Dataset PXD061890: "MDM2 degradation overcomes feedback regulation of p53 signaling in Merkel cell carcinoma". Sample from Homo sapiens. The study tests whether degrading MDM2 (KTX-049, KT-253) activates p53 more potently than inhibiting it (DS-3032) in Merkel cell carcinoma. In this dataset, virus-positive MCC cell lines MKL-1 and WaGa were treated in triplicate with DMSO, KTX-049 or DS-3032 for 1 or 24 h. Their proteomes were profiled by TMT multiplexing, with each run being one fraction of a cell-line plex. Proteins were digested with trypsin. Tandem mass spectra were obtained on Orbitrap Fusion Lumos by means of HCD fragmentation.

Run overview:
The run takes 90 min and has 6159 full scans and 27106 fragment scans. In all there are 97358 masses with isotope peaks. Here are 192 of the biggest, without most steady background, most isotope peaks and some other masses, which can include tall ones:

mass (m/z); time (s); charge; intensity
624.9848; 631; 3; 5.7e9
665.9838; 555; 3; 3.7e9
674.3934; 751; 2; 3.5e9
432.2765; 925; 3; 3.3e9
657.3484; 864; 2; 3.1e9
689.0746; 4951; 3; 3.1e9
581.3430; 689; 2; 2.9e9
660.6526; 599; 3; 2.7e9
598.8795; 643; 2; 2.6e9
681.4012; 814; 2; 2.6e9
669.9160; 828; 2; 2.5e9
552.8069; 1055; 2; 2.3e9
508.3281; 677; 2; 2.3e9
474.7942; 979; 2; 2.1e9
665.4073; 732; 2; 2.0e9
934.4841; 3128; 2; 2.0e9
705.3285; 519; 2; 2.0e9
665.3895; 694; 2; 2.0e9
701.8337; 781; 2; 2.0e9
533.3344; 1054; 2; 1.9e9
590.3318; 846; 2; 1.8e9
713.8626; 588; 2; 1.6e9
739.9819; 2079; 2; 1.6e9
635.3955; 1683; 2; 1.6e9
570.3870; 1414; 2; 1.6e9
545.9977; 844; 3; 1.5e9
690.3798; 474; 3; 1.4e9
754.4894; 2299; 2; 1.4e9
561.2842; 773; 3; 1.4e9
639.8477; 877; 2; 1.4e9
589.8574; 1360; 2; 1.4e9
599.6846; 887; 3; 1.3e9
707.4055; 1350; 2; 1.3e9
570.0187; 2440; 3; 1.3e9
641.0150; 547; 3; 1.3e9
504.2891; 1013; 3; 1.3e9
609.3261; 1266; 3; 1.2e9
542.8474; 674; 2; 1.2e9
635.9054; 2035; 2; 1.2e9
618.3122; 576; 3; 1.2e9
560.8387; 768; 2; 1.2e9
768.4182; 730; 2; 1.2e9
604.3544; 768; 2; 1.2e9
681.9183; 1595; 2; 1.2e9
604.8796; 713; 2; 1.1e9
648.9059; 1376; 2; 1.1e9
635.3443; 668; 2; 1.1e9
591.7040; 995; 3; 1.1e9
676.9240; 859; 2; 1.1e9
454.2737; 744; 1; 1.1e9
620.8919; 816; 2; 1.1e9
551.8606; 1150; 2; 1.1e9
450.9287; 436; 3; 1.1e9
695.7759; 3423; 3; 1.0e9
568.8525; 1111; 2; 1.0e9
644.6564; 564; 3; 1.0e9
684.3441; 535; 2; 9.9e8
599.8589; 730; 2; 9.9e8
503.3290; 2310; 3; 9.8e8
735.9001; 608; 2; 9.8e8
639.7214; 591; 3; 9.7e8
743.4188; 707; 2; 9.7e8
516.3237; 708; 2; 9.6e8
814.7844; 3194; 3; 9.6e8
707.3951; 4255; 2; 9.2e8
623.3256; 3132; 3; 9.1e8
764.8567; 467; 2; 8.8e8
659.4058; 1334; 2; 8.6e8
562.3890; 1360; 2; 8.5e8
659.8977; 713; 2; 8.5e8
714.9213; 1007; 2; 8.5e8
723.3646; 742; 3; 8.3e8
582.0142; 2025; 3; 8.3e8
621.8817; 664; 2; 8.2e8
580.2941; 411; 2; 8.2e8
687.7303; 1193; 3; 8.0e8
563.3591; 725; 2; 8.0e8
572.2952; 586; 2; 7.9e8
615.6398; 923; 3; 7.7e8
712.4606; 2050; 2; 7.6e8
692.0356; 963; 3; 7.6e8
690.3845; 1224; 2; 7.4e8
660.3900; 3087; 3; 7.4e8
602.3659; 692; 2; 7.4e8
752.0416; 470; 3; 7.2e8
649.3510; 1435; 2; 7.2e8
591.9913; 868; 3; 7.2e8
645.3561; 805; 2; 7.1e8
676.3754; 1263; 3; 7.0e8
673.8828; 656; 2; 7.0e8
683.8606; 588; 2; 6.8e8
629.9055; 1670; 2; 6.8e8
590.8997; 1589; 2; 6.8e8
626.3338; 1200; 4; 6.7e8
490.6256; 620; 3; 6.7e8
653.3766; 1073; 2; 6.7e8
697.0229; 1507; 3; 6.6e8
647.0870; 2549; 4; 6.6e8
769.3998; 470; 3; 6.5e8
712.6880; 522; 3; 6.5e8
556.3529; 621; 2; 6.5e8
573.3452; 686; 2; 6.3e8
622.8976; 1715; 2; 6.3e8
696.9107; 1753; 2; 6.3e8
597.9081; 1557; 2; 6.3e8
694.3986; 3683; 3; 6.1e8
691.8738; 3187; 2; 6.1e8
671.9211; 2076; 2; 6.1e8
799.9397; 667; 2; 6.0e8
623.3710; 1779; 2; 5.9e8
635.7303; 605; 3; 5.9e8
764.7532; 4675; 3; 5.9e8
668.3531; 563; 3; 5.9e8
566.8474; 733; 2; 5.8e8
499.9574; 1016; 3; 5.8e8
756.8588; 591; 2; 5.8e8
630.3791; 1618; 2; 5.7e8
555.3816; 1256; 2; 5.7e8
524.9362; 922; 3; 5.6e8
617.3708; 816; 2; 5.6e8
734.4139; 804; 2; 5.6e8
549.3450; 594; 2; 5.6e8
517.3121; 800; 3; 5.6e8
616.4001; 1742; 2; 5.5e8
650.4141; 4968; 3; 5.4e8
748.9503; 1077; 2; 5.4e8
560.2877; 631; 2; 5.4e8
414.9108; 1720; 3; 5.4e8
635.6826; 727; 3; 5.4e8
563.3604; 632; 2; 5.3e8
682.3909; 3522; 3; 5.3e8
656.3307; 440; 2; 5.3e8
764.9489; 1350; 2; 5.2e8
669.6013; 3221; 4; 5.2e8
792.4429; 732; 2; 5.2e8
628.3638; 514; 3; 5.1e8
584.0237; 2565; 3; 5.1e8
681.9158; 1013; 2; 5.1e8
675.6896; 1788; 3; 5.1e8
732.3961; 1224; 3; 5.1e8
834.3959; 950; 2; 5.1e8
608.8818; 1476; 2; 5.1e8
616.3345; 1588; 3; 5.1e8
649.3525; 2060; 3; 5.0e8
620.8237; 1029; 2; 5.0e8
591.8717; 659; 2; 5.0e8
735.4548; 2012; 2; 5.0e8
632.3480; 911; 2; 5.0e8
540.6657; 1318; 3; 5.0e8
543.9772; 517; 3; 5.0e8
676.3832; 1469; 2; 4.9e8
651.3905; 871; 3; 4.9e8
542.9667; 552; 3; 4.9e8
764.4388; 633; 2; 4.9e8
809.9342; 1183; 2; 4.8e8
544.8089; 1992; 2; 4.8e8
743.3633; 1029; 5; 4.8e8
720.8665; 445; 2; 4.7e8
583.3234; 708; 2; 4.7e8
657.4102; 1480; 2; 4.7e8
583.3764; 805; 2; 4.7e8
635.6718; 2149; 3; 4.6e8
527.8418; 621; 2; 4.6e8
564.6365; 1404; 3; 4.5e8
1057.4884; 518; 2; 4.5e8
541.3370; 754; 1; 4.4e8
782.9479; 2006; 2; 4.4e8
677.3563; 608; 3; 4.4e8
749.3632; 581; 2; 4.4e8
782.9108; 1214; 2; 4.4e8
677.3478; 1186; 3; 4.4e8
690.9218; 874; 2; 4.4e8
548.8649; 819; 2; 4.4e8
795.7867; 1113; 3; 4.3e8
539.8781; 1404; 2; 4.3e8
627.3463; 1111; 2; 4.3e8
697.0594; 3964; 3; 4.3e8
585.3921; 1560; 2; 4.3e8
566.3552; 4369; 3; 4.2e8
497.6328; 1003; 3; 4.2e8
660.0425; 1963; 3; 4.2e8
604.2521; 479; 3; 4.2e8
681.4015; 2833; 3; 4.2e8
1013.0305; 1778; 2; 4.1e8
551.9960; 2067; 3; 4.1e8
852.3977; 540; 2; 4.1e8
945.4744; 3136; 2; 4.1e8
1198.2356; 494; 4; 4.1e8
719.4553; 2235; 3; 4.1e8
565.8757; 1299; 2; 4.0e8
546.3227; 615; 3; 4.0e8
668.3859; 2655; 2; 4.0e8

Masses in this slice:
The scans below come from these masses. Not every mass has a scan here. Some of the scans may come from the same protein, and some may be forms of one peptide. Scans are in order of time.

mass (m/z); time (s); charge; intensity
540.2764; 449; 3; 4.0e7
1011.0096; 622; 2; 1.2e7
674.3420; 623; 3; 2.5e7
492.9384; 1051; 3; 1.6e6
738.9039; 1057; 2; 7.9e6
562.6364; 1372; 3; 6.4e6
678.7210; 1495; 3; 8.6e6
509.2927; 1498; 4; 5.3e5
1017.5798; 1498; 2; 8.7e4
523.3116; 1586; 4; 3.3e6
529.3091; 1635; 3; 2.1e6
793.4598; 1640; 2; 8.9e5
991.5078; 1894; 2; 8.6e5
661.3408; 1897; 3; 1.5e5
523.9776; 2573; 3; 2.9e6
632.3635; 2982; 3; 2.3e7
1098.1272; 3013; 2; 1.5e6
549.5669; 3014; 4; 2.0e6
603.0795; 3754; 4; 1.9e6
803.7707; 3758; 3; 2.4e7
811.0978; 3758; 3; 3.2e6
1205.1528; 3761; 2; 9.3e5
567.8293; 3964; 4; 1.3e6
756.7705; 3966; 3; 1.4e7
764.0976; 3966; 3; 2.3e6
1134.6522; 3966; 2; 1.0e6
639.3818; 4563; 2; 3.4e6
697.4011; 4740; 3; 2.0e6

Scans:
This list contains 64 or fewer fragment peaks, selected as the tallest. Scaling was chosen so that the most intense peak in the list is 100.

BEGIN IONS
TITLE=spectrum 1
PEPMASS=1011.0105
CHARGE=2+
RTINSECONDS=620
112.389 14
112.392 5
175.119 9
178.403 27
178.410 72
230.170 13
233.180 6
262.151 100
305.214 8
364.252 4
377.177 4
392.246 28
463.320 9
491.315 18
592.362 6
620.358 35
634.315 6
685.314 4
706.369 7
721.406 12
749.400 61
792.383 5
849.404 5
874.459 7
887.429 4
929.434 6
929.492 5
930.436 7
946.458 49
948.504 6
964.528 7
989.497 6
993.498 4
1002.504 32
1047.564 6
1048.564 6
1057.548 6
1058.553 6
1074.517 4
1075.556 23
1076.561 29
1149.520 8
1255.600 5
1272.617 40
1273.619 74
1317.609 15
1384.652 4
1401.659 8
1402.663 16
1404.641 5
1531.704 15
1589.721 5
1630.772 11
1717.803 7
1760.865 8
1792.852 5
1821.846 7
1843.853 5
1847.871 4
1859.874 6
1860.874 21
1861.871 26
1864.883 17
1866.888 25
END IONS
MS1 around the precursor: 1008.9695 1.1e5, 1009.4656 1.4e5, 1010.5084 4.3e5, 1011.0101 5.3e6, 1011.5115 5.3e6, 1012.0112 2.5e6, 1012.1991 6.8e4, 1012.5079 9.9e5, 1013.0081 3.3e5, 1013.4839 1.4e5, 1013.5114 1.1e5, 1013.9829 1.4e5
Proposed sequence: [TMTpro]-SVEEPTQPGGTGLSDSR
Certainty: 99%
Could also be: n/a
Annotated peaks:
  175.119 y1
  262.151 y2
  377.177 y3
  634.315 y6
  792.383 y8
  849.404 y9
  946.458 y10
  1074.517 y11
  1272.617 y13
  1401.659 y14
  392.246 b1
  491.315 b2
  620.358 b3
  749.400 b4
  1075.556 b7
  929.434 y10-NH3
  1255.600 y13-NH3
  929.492 b6-H2O
  1057.548 b7-H2O
  364.252 a1
  463.320 a2
  592.362 a3
  721.406 a4
  1047.564 a7
  1002.504 parent-NH3^2
  305.214 whole tag
  1048.564 a7 isotope
  1058.553 b7-H2O isotope
  1076.561 b7 isotope

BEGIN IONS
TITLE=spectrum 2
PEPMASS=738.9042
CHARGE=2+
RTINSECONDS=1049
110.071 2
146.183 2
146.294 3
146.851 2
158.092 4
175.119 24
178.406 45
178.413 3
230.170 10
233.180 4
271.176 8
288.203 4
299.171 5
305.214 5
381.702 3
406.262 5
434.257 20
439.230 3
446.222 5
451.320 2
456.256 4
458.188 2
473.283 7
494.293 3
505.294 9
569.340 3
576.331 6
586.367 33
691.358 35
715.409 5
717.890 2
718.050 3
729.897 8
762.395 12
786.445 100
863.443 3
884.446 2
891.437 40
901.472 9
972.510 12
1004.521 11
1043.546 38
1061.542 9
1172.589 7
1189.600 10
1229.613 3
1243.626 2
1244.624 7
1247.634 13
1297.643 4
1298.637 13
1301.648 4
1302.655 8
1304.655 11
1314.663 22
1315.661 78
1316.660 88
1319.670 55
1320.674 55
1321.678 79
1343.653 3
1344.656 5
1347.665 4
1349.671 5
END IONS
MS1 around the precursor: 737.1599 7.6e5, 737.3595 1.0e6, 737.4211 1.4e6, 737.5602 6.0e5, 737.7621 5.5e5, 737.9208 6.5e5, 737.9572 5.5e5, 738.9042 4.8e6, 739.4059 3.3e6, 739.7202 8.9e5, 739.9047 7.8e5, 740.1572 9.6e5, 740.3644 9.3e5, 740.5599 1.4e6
Proposed sequence: [TMTpro]-EAADAELGQLR
Certainty: 99%
Could also be: n/a
Annotated peaks:
  175.119 y1
  288.203 y2
  473.283 y4
  586.367 y5
  715.409 y6
  786.445 y7
  901.472 y8
  972.510 y9
  1043.546 y10
  434.257 b1
  505.294 b2
  576.331 b3
  691.358 b4
  762.395 b5
  891.437 b6
  1004.521 b7
  1061.542 b8
  1189.600 b9
  158.092 y1-NH3
  271.176 y2-NH3
  456.256 y4-NH3
  569.340 y5-NH3
  884.446 y8-NH3
  406.262 a1
  863.443 a6
  729.897 parent-H2O^2
  299.171 internal LGQ
  305.214 whole tag

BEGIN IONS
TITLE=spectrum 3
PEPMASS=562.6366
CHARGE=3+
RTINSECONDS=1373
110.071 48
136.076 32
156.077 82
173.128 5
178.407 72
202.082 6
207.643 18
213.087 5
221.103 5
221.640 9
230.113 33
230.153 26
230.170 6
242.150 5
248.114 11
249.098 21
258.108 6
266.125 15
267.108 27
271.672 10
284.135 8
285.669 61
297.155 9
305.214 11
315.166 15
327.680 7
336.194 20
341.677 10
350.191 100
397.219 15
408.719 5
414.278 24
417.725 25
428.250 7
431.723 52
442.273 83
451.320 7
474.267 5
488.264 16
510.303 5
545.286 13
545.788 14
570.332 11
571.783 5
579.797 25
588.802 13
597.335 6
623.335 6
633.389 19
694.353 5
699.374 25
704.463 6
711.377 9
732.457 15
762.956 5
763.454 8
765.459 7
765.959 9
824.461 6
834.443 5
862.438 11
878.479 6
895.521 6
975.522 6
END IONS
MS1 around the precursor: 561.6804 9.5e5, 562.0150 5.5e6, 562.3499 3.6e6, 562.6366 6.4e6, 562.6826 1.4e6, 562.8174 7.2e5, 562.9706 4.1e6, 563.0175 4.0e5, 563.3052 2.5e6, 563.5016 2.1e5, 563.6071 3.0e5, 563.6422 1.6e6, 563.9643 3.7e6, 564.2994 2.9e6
Proposed sequence: [TMTpro]-HQEYLNSILQH
Certainty: 99%
Could also be: n/a
Annotated peaks:
  156.077 y1
  284.135 y2
  397.219 y3
  510.303 y4
  597.335 y5
  711.377 y6
  824.461 y7
  442.273 b1
  221.640 b1^2
  570.332 b2
  285.669 b2^2
  699.374 b3
  350.191 b3^2
  862.438 b4
  431.723 b4^2
  975.522 b5
  488.264 b5^2
  545.286 b6^2
  588.802 b7^2
  266.125 y2-H2O
  267.108 y2-NH3
  694.353 y6-NH3
  341.677 b3-NH3^2
  579.797 b7-H2O^2
  414.278 a1
  834.443 a4
  202.082 internal NS
  230.113 internal QE-CO
  242.150 internal LQ
  258.108 internal QE
  297.155 internal LNS-H2O
  315.166 internal LNS
  428.250 internal LNSI
  110.071 imm H
  136.076 imm Y
  305.214 whole tag
  545.788 b6^2 isotope

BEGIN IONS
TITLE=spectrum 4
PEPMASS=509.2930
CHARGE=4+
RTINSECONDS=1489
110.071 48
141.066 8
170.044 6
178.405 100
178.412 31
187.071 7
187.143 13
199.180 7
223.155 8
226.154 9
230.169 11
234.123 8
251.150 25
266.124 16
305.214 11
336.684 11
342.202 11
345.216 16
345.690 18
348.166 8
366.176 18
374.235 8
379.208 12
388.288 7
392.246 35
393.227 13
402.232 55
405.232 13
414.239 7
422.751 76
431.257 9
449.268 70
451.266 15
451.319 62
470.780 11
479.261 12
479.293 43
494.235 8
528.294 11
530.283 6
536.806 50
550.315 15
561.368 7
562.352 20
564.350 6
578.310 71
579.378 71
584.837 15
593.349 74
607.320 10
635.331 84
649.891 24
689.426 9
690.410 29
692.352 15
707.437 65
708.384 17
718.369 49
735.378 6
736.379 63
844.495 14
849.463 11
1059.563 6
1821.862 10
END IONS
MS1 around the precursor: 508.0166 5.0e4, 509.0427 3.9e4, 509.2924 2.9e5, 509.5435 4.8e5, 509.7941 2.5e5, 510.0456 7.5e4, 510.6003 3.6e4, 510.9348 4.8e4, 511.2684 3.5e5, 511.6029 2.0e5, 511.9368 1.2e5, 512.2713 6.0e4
Proposed sequence: [TMTpro]-SGEGTLLDLHQQK[TMTpro]
Certainty: 99%
Could also be: n/a
Annotated peaks:
  451.319 y1
  579.378 y2
  707.437 y3
  844.495 y4
  422.751 y4^2
  479.293 y5^2
  536.806 y6^2
  593.349 y7^2
  649.891 y8^2
  392.246 b1
  449.268 b2
  578.310 b3
  635.331 b4
  736.379 b5
  849.463 b6
  561.368 y2-H2O
  562.352 y2-NH3
  689.426 y3-H2O
  690.410 y3-NH3
  414.239 y4-NH3^2
  470.780 y5-NH3^2
  528.294 y6-NH3^2
  584.837 y7-NH3^2
  431.257 b2-H2O
  718.369 b5-H2O
  1059.563 b8-H2O
  550.315 a3
  708.384 a5
  187.071 internal GE
  223.155 internal LH-CO
  251.150 internal LH
  266.124 internal HQ
  342.202 internal LLD
  366.176 internal DLH
  379.208 internal LHQ
  479.261 internal LDLH
  494.235 internal DLHQ
  110.071 imm H
  305.214 whole tag

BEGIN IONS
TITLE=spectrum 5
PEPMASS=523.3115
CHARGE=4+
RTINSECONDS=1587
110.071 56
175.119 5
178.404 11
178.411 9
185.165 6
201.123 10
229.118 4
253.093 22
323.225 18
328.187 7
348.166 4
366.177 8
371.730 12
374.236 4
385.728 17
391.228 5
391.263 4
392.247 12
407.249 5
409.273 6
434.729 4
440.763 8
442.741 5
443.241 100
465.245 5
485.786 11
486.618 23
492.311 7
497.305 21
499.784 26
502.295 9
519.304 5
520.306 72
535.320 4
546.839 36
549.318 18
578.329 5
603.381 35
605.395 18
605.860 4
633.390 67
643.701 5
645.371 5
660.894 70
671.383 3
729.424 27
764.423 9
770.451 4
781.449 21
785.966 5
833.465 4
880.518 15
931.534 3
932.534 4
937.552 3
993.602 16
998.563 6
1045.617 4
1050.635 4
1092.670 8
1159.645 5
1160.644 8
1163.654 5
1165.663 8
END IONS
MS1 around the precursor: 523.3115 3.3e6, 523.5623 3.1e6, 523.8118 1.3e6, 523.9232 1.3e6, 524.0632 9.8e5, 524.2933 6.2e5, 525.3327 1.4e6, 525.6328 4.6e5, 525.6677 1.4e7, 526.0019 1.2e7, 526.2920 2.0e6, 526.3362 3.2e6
Proposed sequence: [TMTpro]-EHNSILETALAK[TMTpro]R
Certainty: 70%
Could also be: n/a
Annotated peaks:
  175.119 y1
  1092.670 y7
  546.839 y7^2
  603.381 y8^2
  443.241 b5^2
  998.563 b6
  499.784 b6^2
  434.729 b5-NH3^2
  1045.617 parent^2
  110.071 imm H

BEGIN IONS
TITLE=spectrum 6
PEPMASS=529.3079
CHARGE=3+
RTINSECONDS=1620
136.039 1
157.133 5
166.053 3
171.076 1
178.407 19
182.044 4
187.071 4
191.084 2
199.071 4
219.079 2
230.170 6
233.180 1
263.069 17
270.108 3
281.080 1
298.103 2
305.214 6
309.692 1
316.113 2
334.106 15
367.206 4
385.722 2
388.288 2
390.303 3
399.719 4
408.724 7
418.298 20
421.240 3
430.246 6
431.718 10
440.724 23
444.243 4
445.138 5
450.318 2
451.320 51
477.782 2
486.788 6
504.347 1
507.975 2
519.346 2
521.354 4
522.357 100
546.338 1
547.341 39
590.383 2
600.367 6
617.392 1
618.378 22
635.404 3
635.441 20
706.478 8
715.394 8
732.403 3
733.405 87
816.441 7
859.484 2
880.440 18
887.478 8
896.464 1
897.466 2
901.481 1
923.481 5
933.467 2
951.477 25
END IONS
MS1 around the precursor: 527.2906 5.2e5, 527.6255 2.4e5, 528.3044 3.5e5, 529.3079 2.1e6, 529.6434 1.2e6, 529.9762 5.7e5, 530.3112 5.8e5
Proposed sequence: [TMTpro]-LEADM[Oxidation]ALAK[TMTpro]
Certainty: 99%
Could also be: n/a
Annotated peaks:
  451.320 y1
  522.357 y2
  635.441 y3
  706.478 y4
  418.298 b1
  547.341 b2
  618.378 b3
  733.405 b4
  880.440 b5
  951.477 b6
  504.347 y2-H2O
  600.367 b3-H2O
  715.394 b4-H2O
  816.441 b5-CH4SO
  887.478 b6-CH4SO
  933.467 b6-H2O
  390.303 a1
  519.346 a2
  590.383 a3
  923.481 a6
  507.975 parent-CH4SO^3
  187.071 internal AD
  191.084 internal M[Oxidation]A-CO
  219.079 internal M[Oxidation]A
  263.069 internal DM[Oxidation]
  298.103 internal EAD-H2O
  316.113 internal EAD
  334.106 internal ADM[Oxidation]
  305.214 whole tag

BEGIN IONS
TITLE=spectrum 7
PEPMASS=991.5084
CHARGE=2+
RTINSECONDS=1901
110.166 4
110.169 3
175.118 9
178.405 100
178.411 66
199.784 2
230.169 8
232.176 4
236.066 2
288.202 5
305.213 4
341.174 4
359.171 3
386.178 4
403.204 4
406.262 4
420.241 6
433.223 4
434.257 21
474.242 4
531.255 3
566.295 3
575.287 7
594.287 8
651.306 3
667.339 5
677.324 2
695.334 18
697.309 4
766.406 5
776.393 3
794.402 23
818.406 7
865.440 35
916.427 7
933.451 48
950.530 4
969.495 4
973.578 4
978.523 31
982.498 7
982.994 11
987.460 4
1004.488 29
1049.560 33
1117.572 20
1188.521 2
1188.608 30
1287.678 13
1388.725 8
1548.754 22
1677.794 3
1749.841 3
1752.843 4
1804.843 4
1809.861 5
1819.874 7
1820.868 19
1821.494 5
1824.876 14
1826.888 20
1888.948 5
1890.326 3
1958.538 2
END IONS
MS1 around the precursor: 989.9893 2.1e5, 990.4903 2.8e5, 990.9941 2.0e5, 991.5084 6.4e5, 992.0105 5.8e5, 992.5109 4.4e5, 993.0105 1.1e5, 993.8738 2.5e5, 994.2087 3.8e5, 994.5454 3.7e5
Proposed sequence: [TMTpro]-EC[Carbamidomethyl]TVALAPNFTANNR
Certainty: 99%
Could also be: n/a
Annotated peaks:
  175.118 y1
  403.204 y3
  474.242 y4
  575.287 y5
  933.451 y8
  1004.488 y9
  1117.572 y10
  1188.608 y11
  1287.678 y12
  1388.725 y13
  1548.754 y14
  434.257 b1
  594.287 b2
  695.334 b3
  794.402 b4
  865.440 b5
  978.523 b6
  1049.560 b7
  386.178 y3-NH3
  916.427 y8-NH3
  987.460 y9-NH3
  677.324 b3-H2O
  776.393 b4-H2O
  406.262 a1
  566.295 a2
  667.339 a3
  766.406 a4
  950.530 a6
  982.498 parent-H2O^2
  982.994 parent-NH3^2
  359.171 internal PNF
  531.255 internal PNFTA
  305.213 whole tag

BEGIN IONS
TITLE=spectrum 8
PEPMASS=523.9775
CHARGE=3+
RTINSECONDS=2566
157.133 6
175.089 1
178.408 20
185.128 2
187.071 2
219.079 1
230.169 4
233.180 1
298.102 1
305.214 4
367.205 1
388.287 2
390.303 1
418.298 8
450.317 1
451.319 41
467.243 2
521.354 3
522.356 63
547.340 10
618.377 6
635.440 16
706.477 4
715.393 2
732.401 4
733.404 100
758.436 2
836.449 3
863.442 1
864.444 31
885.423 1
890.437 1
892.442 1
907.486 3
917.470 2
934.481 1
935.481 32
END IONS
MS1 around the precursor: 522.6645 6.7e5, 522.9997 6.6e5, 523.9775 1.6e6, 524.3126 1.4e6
Against scan 6, the neutral mass is about 15.99 Da lighter. The peaks in common include that scan's b1, b2, b3, b4, y1, y2, y3 and y4. Shifted by that mass: scan 6's b5 to 864.444, b6 to 935.481.
Proposed sequence: [TMTpro]-LEADMALAK[TMTpro]
Certainty: 99%
Could also be: n/a
Annotated peaks:
  451.319 y1
  522.356 y2
  635.440 y3
  706.477 y4
  418.298 b1
  547.340 b2
  618.377 b3
  733.404 b4
  864.444 b5
  935.481 b6
  715.393 b4-H2O
  917.470 b6-H2O
  390.303 a1
  836.449 a5
  907.486 a6
  157.133 internal AL-CO
  185.128 internal AL
  187.071 internal AD
  305.214 whole tag

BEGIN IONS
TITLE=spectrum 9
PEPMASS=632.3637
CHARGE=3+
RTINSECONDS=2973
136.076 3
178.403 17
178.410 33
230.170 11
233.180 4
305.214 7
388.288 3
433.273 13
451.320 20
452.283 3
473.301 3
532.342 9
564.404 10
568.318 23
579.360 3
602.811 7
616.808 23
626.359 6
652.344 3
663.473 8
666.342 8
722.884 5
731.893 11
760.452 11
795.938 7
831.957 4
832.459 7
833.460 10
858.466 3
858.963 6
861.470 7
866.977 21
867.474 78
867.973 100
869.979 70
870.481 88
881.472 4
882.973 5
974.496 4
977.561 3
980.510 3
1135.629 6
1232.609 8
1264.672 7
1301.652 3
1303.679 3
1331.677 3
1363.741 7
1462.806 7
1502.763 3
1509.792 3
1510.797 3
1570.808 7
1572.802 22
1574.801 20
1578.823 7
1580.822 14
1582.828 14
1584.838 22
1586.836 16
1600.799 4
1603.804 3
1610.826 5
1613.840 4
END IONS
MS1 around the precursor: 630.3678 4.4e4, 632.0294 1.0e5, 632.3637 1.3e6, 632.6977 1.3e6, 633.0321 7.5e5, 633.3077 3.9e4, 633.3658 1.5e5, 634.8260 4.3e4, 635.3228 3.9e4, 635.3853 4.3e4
Proposed sequence: [TMTpro]-QVVESAYEVIK[TMTpro] with a sodium ion in place of a proton (+21.982 Da) (unlocalised)
Certainty: 90%
Could also be: n/a
Annotated peaks:
  451.320 y1
  564.404 y2
  663.473 y3
  977.561 y5
  1135.629 y7
  568.318 y7^2
  1264.672 y8
  1363.741 y9
  1462.806 y10
  433.273 b1
  532.342 b2
  760.452 b4
  1232.609 b8
  1331.677 b9
  1303.679 a9
  626.359 parent-H2O^3
  136.076 imm Y
  305.214 whole tag

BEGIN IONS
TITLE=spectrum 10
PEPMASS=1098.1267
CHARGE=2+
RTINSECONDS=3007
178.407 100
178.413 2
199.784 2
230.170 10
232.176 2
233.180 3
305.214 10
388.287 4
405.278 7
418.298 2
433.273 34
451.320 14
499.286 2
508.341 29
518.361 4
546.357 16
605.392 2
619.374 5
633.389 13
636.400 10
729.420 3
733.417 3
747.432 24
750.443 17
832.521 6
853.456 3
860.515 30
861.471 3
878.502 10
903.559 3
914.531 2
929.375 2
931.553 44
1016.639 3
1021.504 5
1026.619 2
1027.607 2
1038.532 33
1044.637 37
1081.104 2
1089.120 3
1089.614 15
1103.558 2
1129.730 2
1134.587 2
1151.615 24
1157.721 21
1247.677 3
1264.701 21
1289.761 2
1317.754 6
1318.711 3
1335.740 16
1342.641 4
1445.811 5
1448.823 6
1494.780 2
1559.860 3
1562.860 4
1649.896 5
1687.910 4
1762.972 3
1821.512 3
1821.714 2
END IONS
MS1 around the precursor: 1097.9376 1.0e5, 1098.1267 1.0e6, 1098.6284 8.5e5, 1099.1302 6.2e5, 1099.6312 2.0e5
Proposed sequence: [TMTpro]-QLSNLALLC[Carbamidomethyl]QNQGK[TMTpro]
Certainty: 99%
Could also be: n/a
Annotated peaks:
  451.320 y1
  508.341 y2
  636.400 y3
  750.443 y4
  878.502 y5
  1038.532 y6
  1151.615 y7
  1264.701 y8
  1335.740 y9
  1448.823 y10
  1562.860 y11
  1649.896 y12
  1762.972 y13
  433.273 b1
  546.357 b2
  633.389 b3
  747.432 b4
  860.515 b5
  931.553 b6
  1044.637 b7
  1157.721 b8
  1317.754 b9
  1445.811 b10
  1559.860 b11
  1687.910 b12
  619.374 y3-NH3
  733.417 y4-NH3
  861.471 y5-NH3
  1021.504 y6-NH3
  1134.587 y7-NH3
  1247.677 y8-NH3
  1318.711 y9-NH3
  729.420 b4-H2O
  914.531 b6-NH3
  1026.619 b7-H2O
  1027.607 b7-NH3
  405.278 a1
  518.361 a2
  605.392 a3
  832.521 a5
  903.559 a6
  1016.639 a7
  1129.730 a8
  1289.761 a9
  1089.120 parent-H2O^2
  1089.614 parent-NH3^2
  305.214 whole tag

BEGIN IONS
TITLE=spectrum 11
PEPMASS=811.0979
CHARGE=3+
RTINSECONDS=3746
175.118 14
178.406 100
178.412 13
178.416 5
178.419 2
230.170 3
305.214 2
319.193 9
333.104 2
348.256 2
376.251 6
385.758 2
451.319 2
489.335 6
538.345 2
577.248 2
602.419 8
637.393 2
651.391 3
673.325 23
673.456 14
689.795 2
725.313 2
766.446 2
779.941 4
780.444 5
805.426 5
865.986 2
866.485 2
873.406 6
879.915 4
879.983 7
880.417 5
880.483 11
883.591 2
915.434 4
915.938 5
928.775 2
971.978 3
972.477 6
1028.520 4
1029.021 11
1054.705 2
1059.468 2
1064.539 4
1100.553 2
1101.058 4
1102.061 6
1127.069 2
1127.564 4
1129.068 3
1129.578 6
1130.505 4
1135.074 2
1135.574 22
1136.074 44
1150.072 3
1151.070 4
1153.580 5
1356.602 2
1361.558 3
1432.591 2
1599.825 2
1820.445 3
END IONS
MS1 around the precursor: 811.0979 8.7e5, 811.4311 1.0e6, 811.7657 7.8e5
Proposed sequence: [TMTpro]-ALLAPLVAPEAGEAEPGSQER with a sodium ion in place of a proton (+21.982 Da) (unlocalised)
Certainty: 90%
Could also be: n/a
Annotated peaks:
  175.118 y1
  673.325 y6
  873.406 y8
  1059.468 y10
  1130.505 y11
  689.795 y13^2
  725.313 y14^2
  879.915 y17^2
  915.434 y18^2
  971.978 y19^2
  1028.520 y20^2
  376.251 b1
  489.335 b2
  602.419 b3
  673.456 b4
  883.591 b6
  1361.558 y13-NH3
  1432.591 y14-NH3
  348.256 a1
  805.426 parent-NH3^3
  305.214 whole tag
  880.417 y17^2 isotope
  915.938 y18^2 isotope
  972.477 y19^2 isotope

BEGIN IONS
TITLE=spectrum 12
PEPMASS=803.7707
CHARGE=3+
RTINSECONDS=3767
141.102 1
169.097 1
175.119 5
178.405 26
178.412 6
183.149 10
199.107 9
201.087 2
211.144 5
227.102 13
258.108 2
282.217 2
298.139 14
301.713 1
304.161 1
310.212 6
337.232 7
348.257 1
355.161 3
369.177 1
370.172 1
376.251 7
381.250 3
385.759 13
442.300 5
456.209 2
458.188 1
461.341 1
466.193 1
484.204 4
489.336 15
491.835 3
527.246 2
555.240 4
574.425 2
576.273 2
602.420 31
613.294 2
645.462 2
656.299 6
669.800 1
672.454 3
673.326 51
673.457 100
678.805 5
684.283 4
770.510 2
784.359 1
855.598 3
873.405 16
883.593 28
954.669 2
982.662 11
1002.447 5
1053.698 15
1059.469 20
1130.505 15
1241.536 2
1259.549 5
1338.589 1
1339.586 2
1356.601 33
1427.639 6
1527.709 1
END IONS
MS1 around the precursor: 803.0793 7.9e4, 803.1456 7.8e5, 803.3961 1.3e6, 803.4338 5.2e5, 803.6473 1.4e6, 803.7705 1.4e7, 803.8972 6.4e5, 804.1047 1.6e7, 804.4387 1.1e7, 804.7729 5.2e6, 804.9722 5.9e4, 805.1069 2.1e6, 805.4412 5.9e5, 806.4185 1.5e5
Against scan 11, this peptide measures about 21.98 Da lighter. The peaks in common include that scan's b3, b4, b6, y1, y6, y8, y10 and y11. Shifted by that mass, divided by the ion's charge: that scan's y13^2 to 678.805.
Proposed sequence: [TMTpro]-ALLAPLVAPEAGEAEPGSQER
Certainty: 99%
Could also be: n/a
Annotated peaks:
  175.119 y1
  304.161 y2
  576.273 y5
  673.326 y6
  873.405 y8
  1002.447 y9
  1059.469 y10
  1130.505 y11
  1259.549 y12
  1356.601 y13
  678.805 y13^2
  1427.639 y14
  376.251 b1
  489.336 b2
  602.420 b3
  673.457 b4
  770.510 b5
  883.593 b6
  982.662 b7
  1053.698 b8
  656.299 y6-NH3
  784.359 y7-H2O
  1241.536 y12-H2O
  1338.589 y13-H2O
  1339.586 y13-NH3
  669.800 y13-H2O^2
  348.257 a1
  461.341 a2
  574.425 a3
  645.462 a4
  855.598 a6
  954.669 a7
  141.102 internal AP-CO
  169.097 internal AP
  183.149 internal PL-CO
  199.107 internal PE-CO
  201.087 internal EA
  211.144 internal PL
  227.102 internal PE
  258.108 internal QE
  298.139 internal APE
  310.212 internal PLV
  355.161 internal PEAG
  369.177 internal APEA
  370.172 internal PGSQ
  381.250 internal APLV
  484.204 internal PEAGE
  555.240 internal PEAGEA

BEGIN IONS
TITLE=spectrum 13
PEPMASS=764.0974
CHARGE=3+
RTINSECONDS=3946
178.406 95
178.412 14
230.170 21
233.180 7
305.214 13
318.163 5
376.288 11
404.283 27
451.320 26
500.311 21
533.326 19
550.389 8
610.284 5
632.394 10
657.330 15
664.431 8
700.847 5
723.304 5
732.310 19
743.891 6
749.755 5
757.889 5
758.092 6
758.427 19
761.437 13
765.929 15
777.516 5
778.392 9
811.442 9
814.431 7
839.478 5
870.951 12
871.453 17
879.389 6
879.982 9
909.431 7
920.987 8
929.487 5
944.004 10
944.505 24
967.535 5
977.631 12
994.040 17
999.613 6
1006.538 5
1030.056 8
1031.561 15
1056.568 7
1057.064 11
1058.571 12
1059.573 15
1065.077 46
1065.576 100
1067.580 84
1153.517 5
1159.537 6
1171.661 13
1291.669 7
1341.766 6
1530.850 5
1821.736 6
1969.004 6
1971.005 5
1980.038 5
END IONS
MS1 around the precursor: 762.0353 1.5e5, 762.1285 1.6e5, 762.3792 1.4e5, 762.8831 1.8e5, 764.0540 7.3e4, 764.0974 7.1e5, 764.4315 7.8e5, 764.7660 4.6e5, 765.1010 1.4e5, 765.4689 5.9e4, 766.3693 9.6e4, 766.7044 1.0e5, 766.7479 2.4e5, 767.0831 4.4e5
Proposed sequence: not identified

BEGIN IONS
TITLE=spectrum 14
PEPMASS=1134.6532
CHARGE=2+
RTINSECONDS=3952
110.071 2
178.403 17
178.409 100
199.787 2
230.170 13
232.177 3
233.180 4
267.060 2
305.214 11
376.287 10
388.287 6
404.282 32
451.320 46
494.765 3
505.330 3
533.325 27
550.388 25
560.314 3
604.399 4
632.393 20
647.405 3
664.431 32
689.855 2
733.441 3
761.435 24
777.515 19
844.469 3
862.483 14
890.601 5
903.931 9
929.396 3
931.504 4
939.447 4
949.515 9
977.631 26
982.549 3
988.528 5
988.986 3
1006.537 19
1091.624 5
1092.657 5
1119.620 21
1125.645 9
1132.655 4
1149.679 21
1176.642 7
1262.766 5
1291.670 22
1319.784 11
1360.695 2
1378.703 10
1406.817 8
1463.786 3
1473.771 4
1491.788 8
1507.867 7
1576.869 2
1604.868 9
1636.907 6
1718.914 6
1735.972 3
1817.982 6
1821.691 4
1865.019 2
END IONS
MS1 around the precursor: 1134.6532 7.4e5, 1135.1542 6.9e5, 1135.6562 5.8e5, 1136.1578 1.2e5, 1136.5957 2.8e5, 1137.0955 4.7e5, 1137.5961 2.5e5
Proposed sequence: [TMTpro]-VEVETSGIGDSLLNVK[TMTpro]
Certainty: 99%
Could also be: n/a
Annotated peaks:
  451.320 y1
  550.388 y2
  664.431 y3
  777.515 y4
  890.601 y5
  977.631 y6
  1092.657 y7
  1149.679 y8
  1262.766 y9
  1319.784 y10
  1406.817 y11
  1507.867 y12
  1636.907 y13
  1735.972 y14
  1865.019 y15
  404.282 b1
  533.325 b2
  632.393 b3
  761.435 b4
  862.483 b5
  949.515 b6
  1006.537 b7
  1119.620 b8
  1176.642 b9
  1291.670 b10
  1378.703 b11
  1491.788 b12
  1604.868 b13
  1718.914 b14
  1817.982 b15
  647.405 y3-NH3
  1132.655 y8-NH3
  844.469 b5-H2O
  931.504 b6-H2O
  988.528 b7-H2O
  1360.695 b11-H2O
  1473.771 b12-H2O
  376.287 a1
  505.330 a2
  604.399 a3
  733.441 a4
  1091.624 a8
  1463.786 a12
  1576.869 a13
  1125.645 parent-H2O^2
  305.214 whole tag

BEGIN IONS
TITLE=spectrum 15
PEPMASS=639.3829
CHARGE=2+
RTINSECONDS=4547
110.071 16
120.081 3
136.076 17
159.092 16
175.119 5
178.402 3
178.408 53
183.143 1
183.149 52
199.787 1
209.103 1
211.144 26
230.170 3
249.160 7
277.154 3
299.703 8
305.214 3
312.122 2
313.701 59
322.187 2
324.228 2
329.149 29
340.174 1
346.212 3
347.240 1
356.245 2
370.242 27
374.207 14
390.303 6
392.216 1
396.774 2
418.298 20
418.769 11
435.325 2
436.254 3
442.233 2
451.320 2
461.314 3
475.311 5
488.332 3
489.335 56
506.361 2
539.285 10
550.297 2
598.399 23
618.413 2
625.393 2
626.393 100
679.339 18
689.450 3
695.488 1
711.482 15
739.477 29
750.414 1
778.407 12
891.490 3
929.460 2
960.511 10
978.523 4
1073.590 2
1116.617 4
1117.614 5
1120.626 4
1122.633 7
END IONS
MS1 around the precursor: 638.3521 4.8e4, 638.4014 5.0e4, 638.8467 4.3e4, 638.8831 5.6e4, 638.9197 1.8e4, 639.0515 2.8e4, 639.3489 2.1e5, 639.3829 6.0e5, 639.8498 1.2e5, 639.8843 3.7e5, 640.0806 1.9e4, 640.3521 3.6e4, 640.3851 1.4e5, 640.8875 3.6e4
Proposed sequence: [TMTpro]-IAHIPLYF
Certainty: 98%
Could also be: n/a
Annotated peaks:
  329.149 y2
  442.233 y3
  539.285 y4
  418.298 b1
  489.335 b2
  626.393 b3
  739.477 b4
  370.242 b4^2
  418.769 b5^2
  475.311 b6^2
  390.303 a1
  598.399 a3
  711.482 a4
  183.149 internal IP-CO
  209.103 internal AH
  211.144 internal IP
  249.160 internal LY-CO
  277.154 internal LY
  322.187 internal AHI
  324.228 internal IPL
  374.207 internal PLY
  110.071 imm H
  120.081 imm F
  136.076 imm Y
  305.214 whole tag

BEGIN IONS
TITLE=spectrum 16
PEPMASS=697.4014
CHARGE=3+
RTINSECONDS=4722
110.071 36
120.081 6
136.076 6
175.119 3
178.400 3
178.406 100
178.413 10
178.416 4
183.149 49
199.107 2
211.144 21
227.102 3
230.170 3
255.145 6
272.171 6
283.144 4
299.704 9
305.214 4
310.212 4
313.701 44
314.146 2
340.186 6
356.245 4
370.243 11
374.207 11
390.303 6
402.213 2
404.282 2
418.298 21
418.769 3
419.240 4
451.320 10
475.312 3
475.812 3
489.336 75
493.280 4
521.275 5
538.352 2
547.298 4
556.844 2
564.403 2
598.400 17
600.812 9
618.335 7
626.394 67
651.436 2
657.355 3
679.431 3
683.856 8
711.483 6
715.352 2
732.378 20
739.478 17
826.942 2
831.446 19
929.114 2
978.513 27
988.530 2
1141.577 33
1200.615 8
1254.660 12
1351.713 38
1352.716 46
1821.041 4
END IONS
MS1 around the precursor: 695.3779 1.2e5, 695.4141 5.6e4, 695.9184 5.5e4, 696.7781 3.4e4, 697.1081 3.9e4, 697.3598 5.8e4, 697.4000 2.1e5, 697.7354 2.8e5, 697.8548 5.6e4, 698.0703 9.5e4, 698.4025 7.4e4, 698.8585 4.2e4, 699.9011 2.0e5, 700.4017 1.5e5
Against scan 15, the neutral mass is about 812.43 Da heavier. Shared peaks include that scan's b1, b2, b3, b4, b4^2, b5^2 and b6^2. Moved by the same mass: that scan's y2 to 1141.577 (y9 here), y3 to 1254.660 (y10 here), y4 to 1351.713 (y11 here).
Proposed sequence: [TMTpro]-IAHIPLYFVNAQFPR
Certainty: 99%
Could also be: n/a
Annotated peaks:
  175.119 y1
  272.171 y2
  419.240 y3
  547.298 y4
  618.335 y5
  732.378 y6
  831.446 y7
  978.513 y8
  1141.577 y9
  1254.660 y10
  1351.713 y11
  418.298 b1
  489.336 b2
  626.394 b3
  313.701 b3^2
  739.478 b4
  370.243 b4^2
  418.769 b5^2
  475.312 b6^2
  556.844 b7^2
  255.145 y2-NH3
  402.213 y3-NH3
  715.352 y6-NH3
  390.303 a1
  598.400 a3
  711.483 a4
  183.149 internal IP-CO
  211.144 internal IP
  314.146 internal NAQ
  374.207 internal PLY
  521.275 internal PLYF
  110.071 imm H
  120.081 imm F
  136.076 imm Y
  305.214 whole tag
  475.812 b6^2 isotope
  1352.716 y11 isotope

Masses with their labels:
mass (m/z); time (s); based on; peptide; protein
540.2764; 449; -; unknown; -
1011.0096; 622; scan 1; [TMTpro]-SVEEPTQPGGTGLSDSR; KLC2
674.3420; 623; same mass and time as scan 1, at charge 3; [TMTpro]-SVEEPTQPGGTGLSDSR; KLC2
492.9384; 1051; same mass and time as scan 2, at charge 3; [TMTpro]-EAADAELGQLR; GOLGA3
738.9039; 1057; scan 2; [TMTpro]-EAADAELGQLR; GOLGA3
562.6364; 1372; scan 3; [TMTpro]-HQEYLNSILQH; SMARCA4 (or a close relative)
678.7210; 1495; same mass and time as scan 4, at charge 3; [TMTpro]-SGEGTLLDLHQQK[TMTpro]; CEP131
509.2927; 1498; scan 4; [TMTpro]-SGEGTLLDLHQQK[TMTpro]; CEP131
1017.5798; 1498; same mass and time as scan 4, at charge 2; [TMTpro]-SGEGTLLDLHQQK[TMTpro]; CEP131
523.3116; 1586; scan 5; [TMTpro]-EHNSILETALAK[TMTpro]R (uncertain); GOLGA3, if the peptide is right
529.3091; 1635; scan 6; [TMTpro]-LEADM[Oxidation]ALAK[TMTpro]; CEP131
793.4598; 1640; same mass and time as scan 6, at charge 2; [TMTpro]-LEADM[Oxidation]ALAK[TMTpro]; CEP131
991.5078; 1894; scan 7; [TMTpro]-EC[Carbamidomethyl]TVALAPNFTANNR; CEP131
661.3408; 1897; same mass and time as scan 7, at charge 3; [TMTpro]-EC[Carbamidomethyl]TVALAPNFTANNR; CEP131
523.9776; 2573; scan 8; [TMTpro]-LEADMALAK[TMTpro]; CEP131
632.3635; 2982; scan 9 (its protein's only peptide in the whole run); [TMTpro]-QVVESAYEVIK[TMTpro] with a sodium ion in place of a proton (+21.982 Da) (unlocalised); LDHA (rests on one peptide)
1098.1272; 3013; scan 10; [TMTpro]-QLSNLALLC[Carbamidomethyl]QNQGK[TMTpro]; KLC2
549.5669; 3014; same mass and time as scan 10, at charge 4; [TMTpro]-QLSNLALLC[Carbamidomethyl]QNQGK[TMTpro]; KLC2
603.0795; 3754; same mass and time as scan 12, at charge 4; [TMTpro]-ALLAPLVAPEAGEAEPGSQER; KLC2
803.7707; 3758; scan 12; [TMTpro]-ALLAPLVAPEAGEAEPGSQER; KLC2
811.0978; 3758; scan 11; [TMTpro]-ALLAPLVAPEAGEAEPGSQER with a sodium ion in place of a proton (+21.982 Da) (unlocalised); KLC2
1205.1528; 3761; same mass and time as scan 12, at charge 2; [TMTpro]-ALLAPLVAPEAGEAEPGSQER; KLC2
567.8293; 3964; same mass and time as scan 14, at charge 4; [TMTpro]-VEVETSGIGDSLLNVK[TMTpro]; ZC3H11A
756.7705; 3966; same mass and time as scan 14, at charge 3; [TMTpro]-VEVETSGIGDSLLNVK[TMTpro]; ZC3H11A
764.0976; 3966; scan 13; unknown; -
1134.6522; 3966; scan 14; [TMTpro]-VEVETSGIGDSLLNVK[TMTpro]; ZC3H11A
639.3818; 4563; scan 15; [TMTpro]-IAHIPLYF; AAAS
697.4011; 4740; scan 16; [TMTpro]-IAHIPLYFVNAQFPR; AAAS

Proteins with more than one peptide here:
- Scans 1, 10, 11 and 12: 3 peptides of Kinesin light chain 2 (KLC2, Q9H0B6). These scans cover residues 37-57, 326-339 and 589-605 of its 622 residues.
- Scans 4, 6, 7 and 8: 3 peptides of Centrosomal protein of 131 kDa (CEP131, Q9UPN4). These scans cover residues 158-172, 308-320 and 907-915 of its 1083 residues.
- Scans 15 and 16: 2 peptides of Aladin (AAAS, Q9NRG9). These scans cover residues 479-493 of its 546 residues.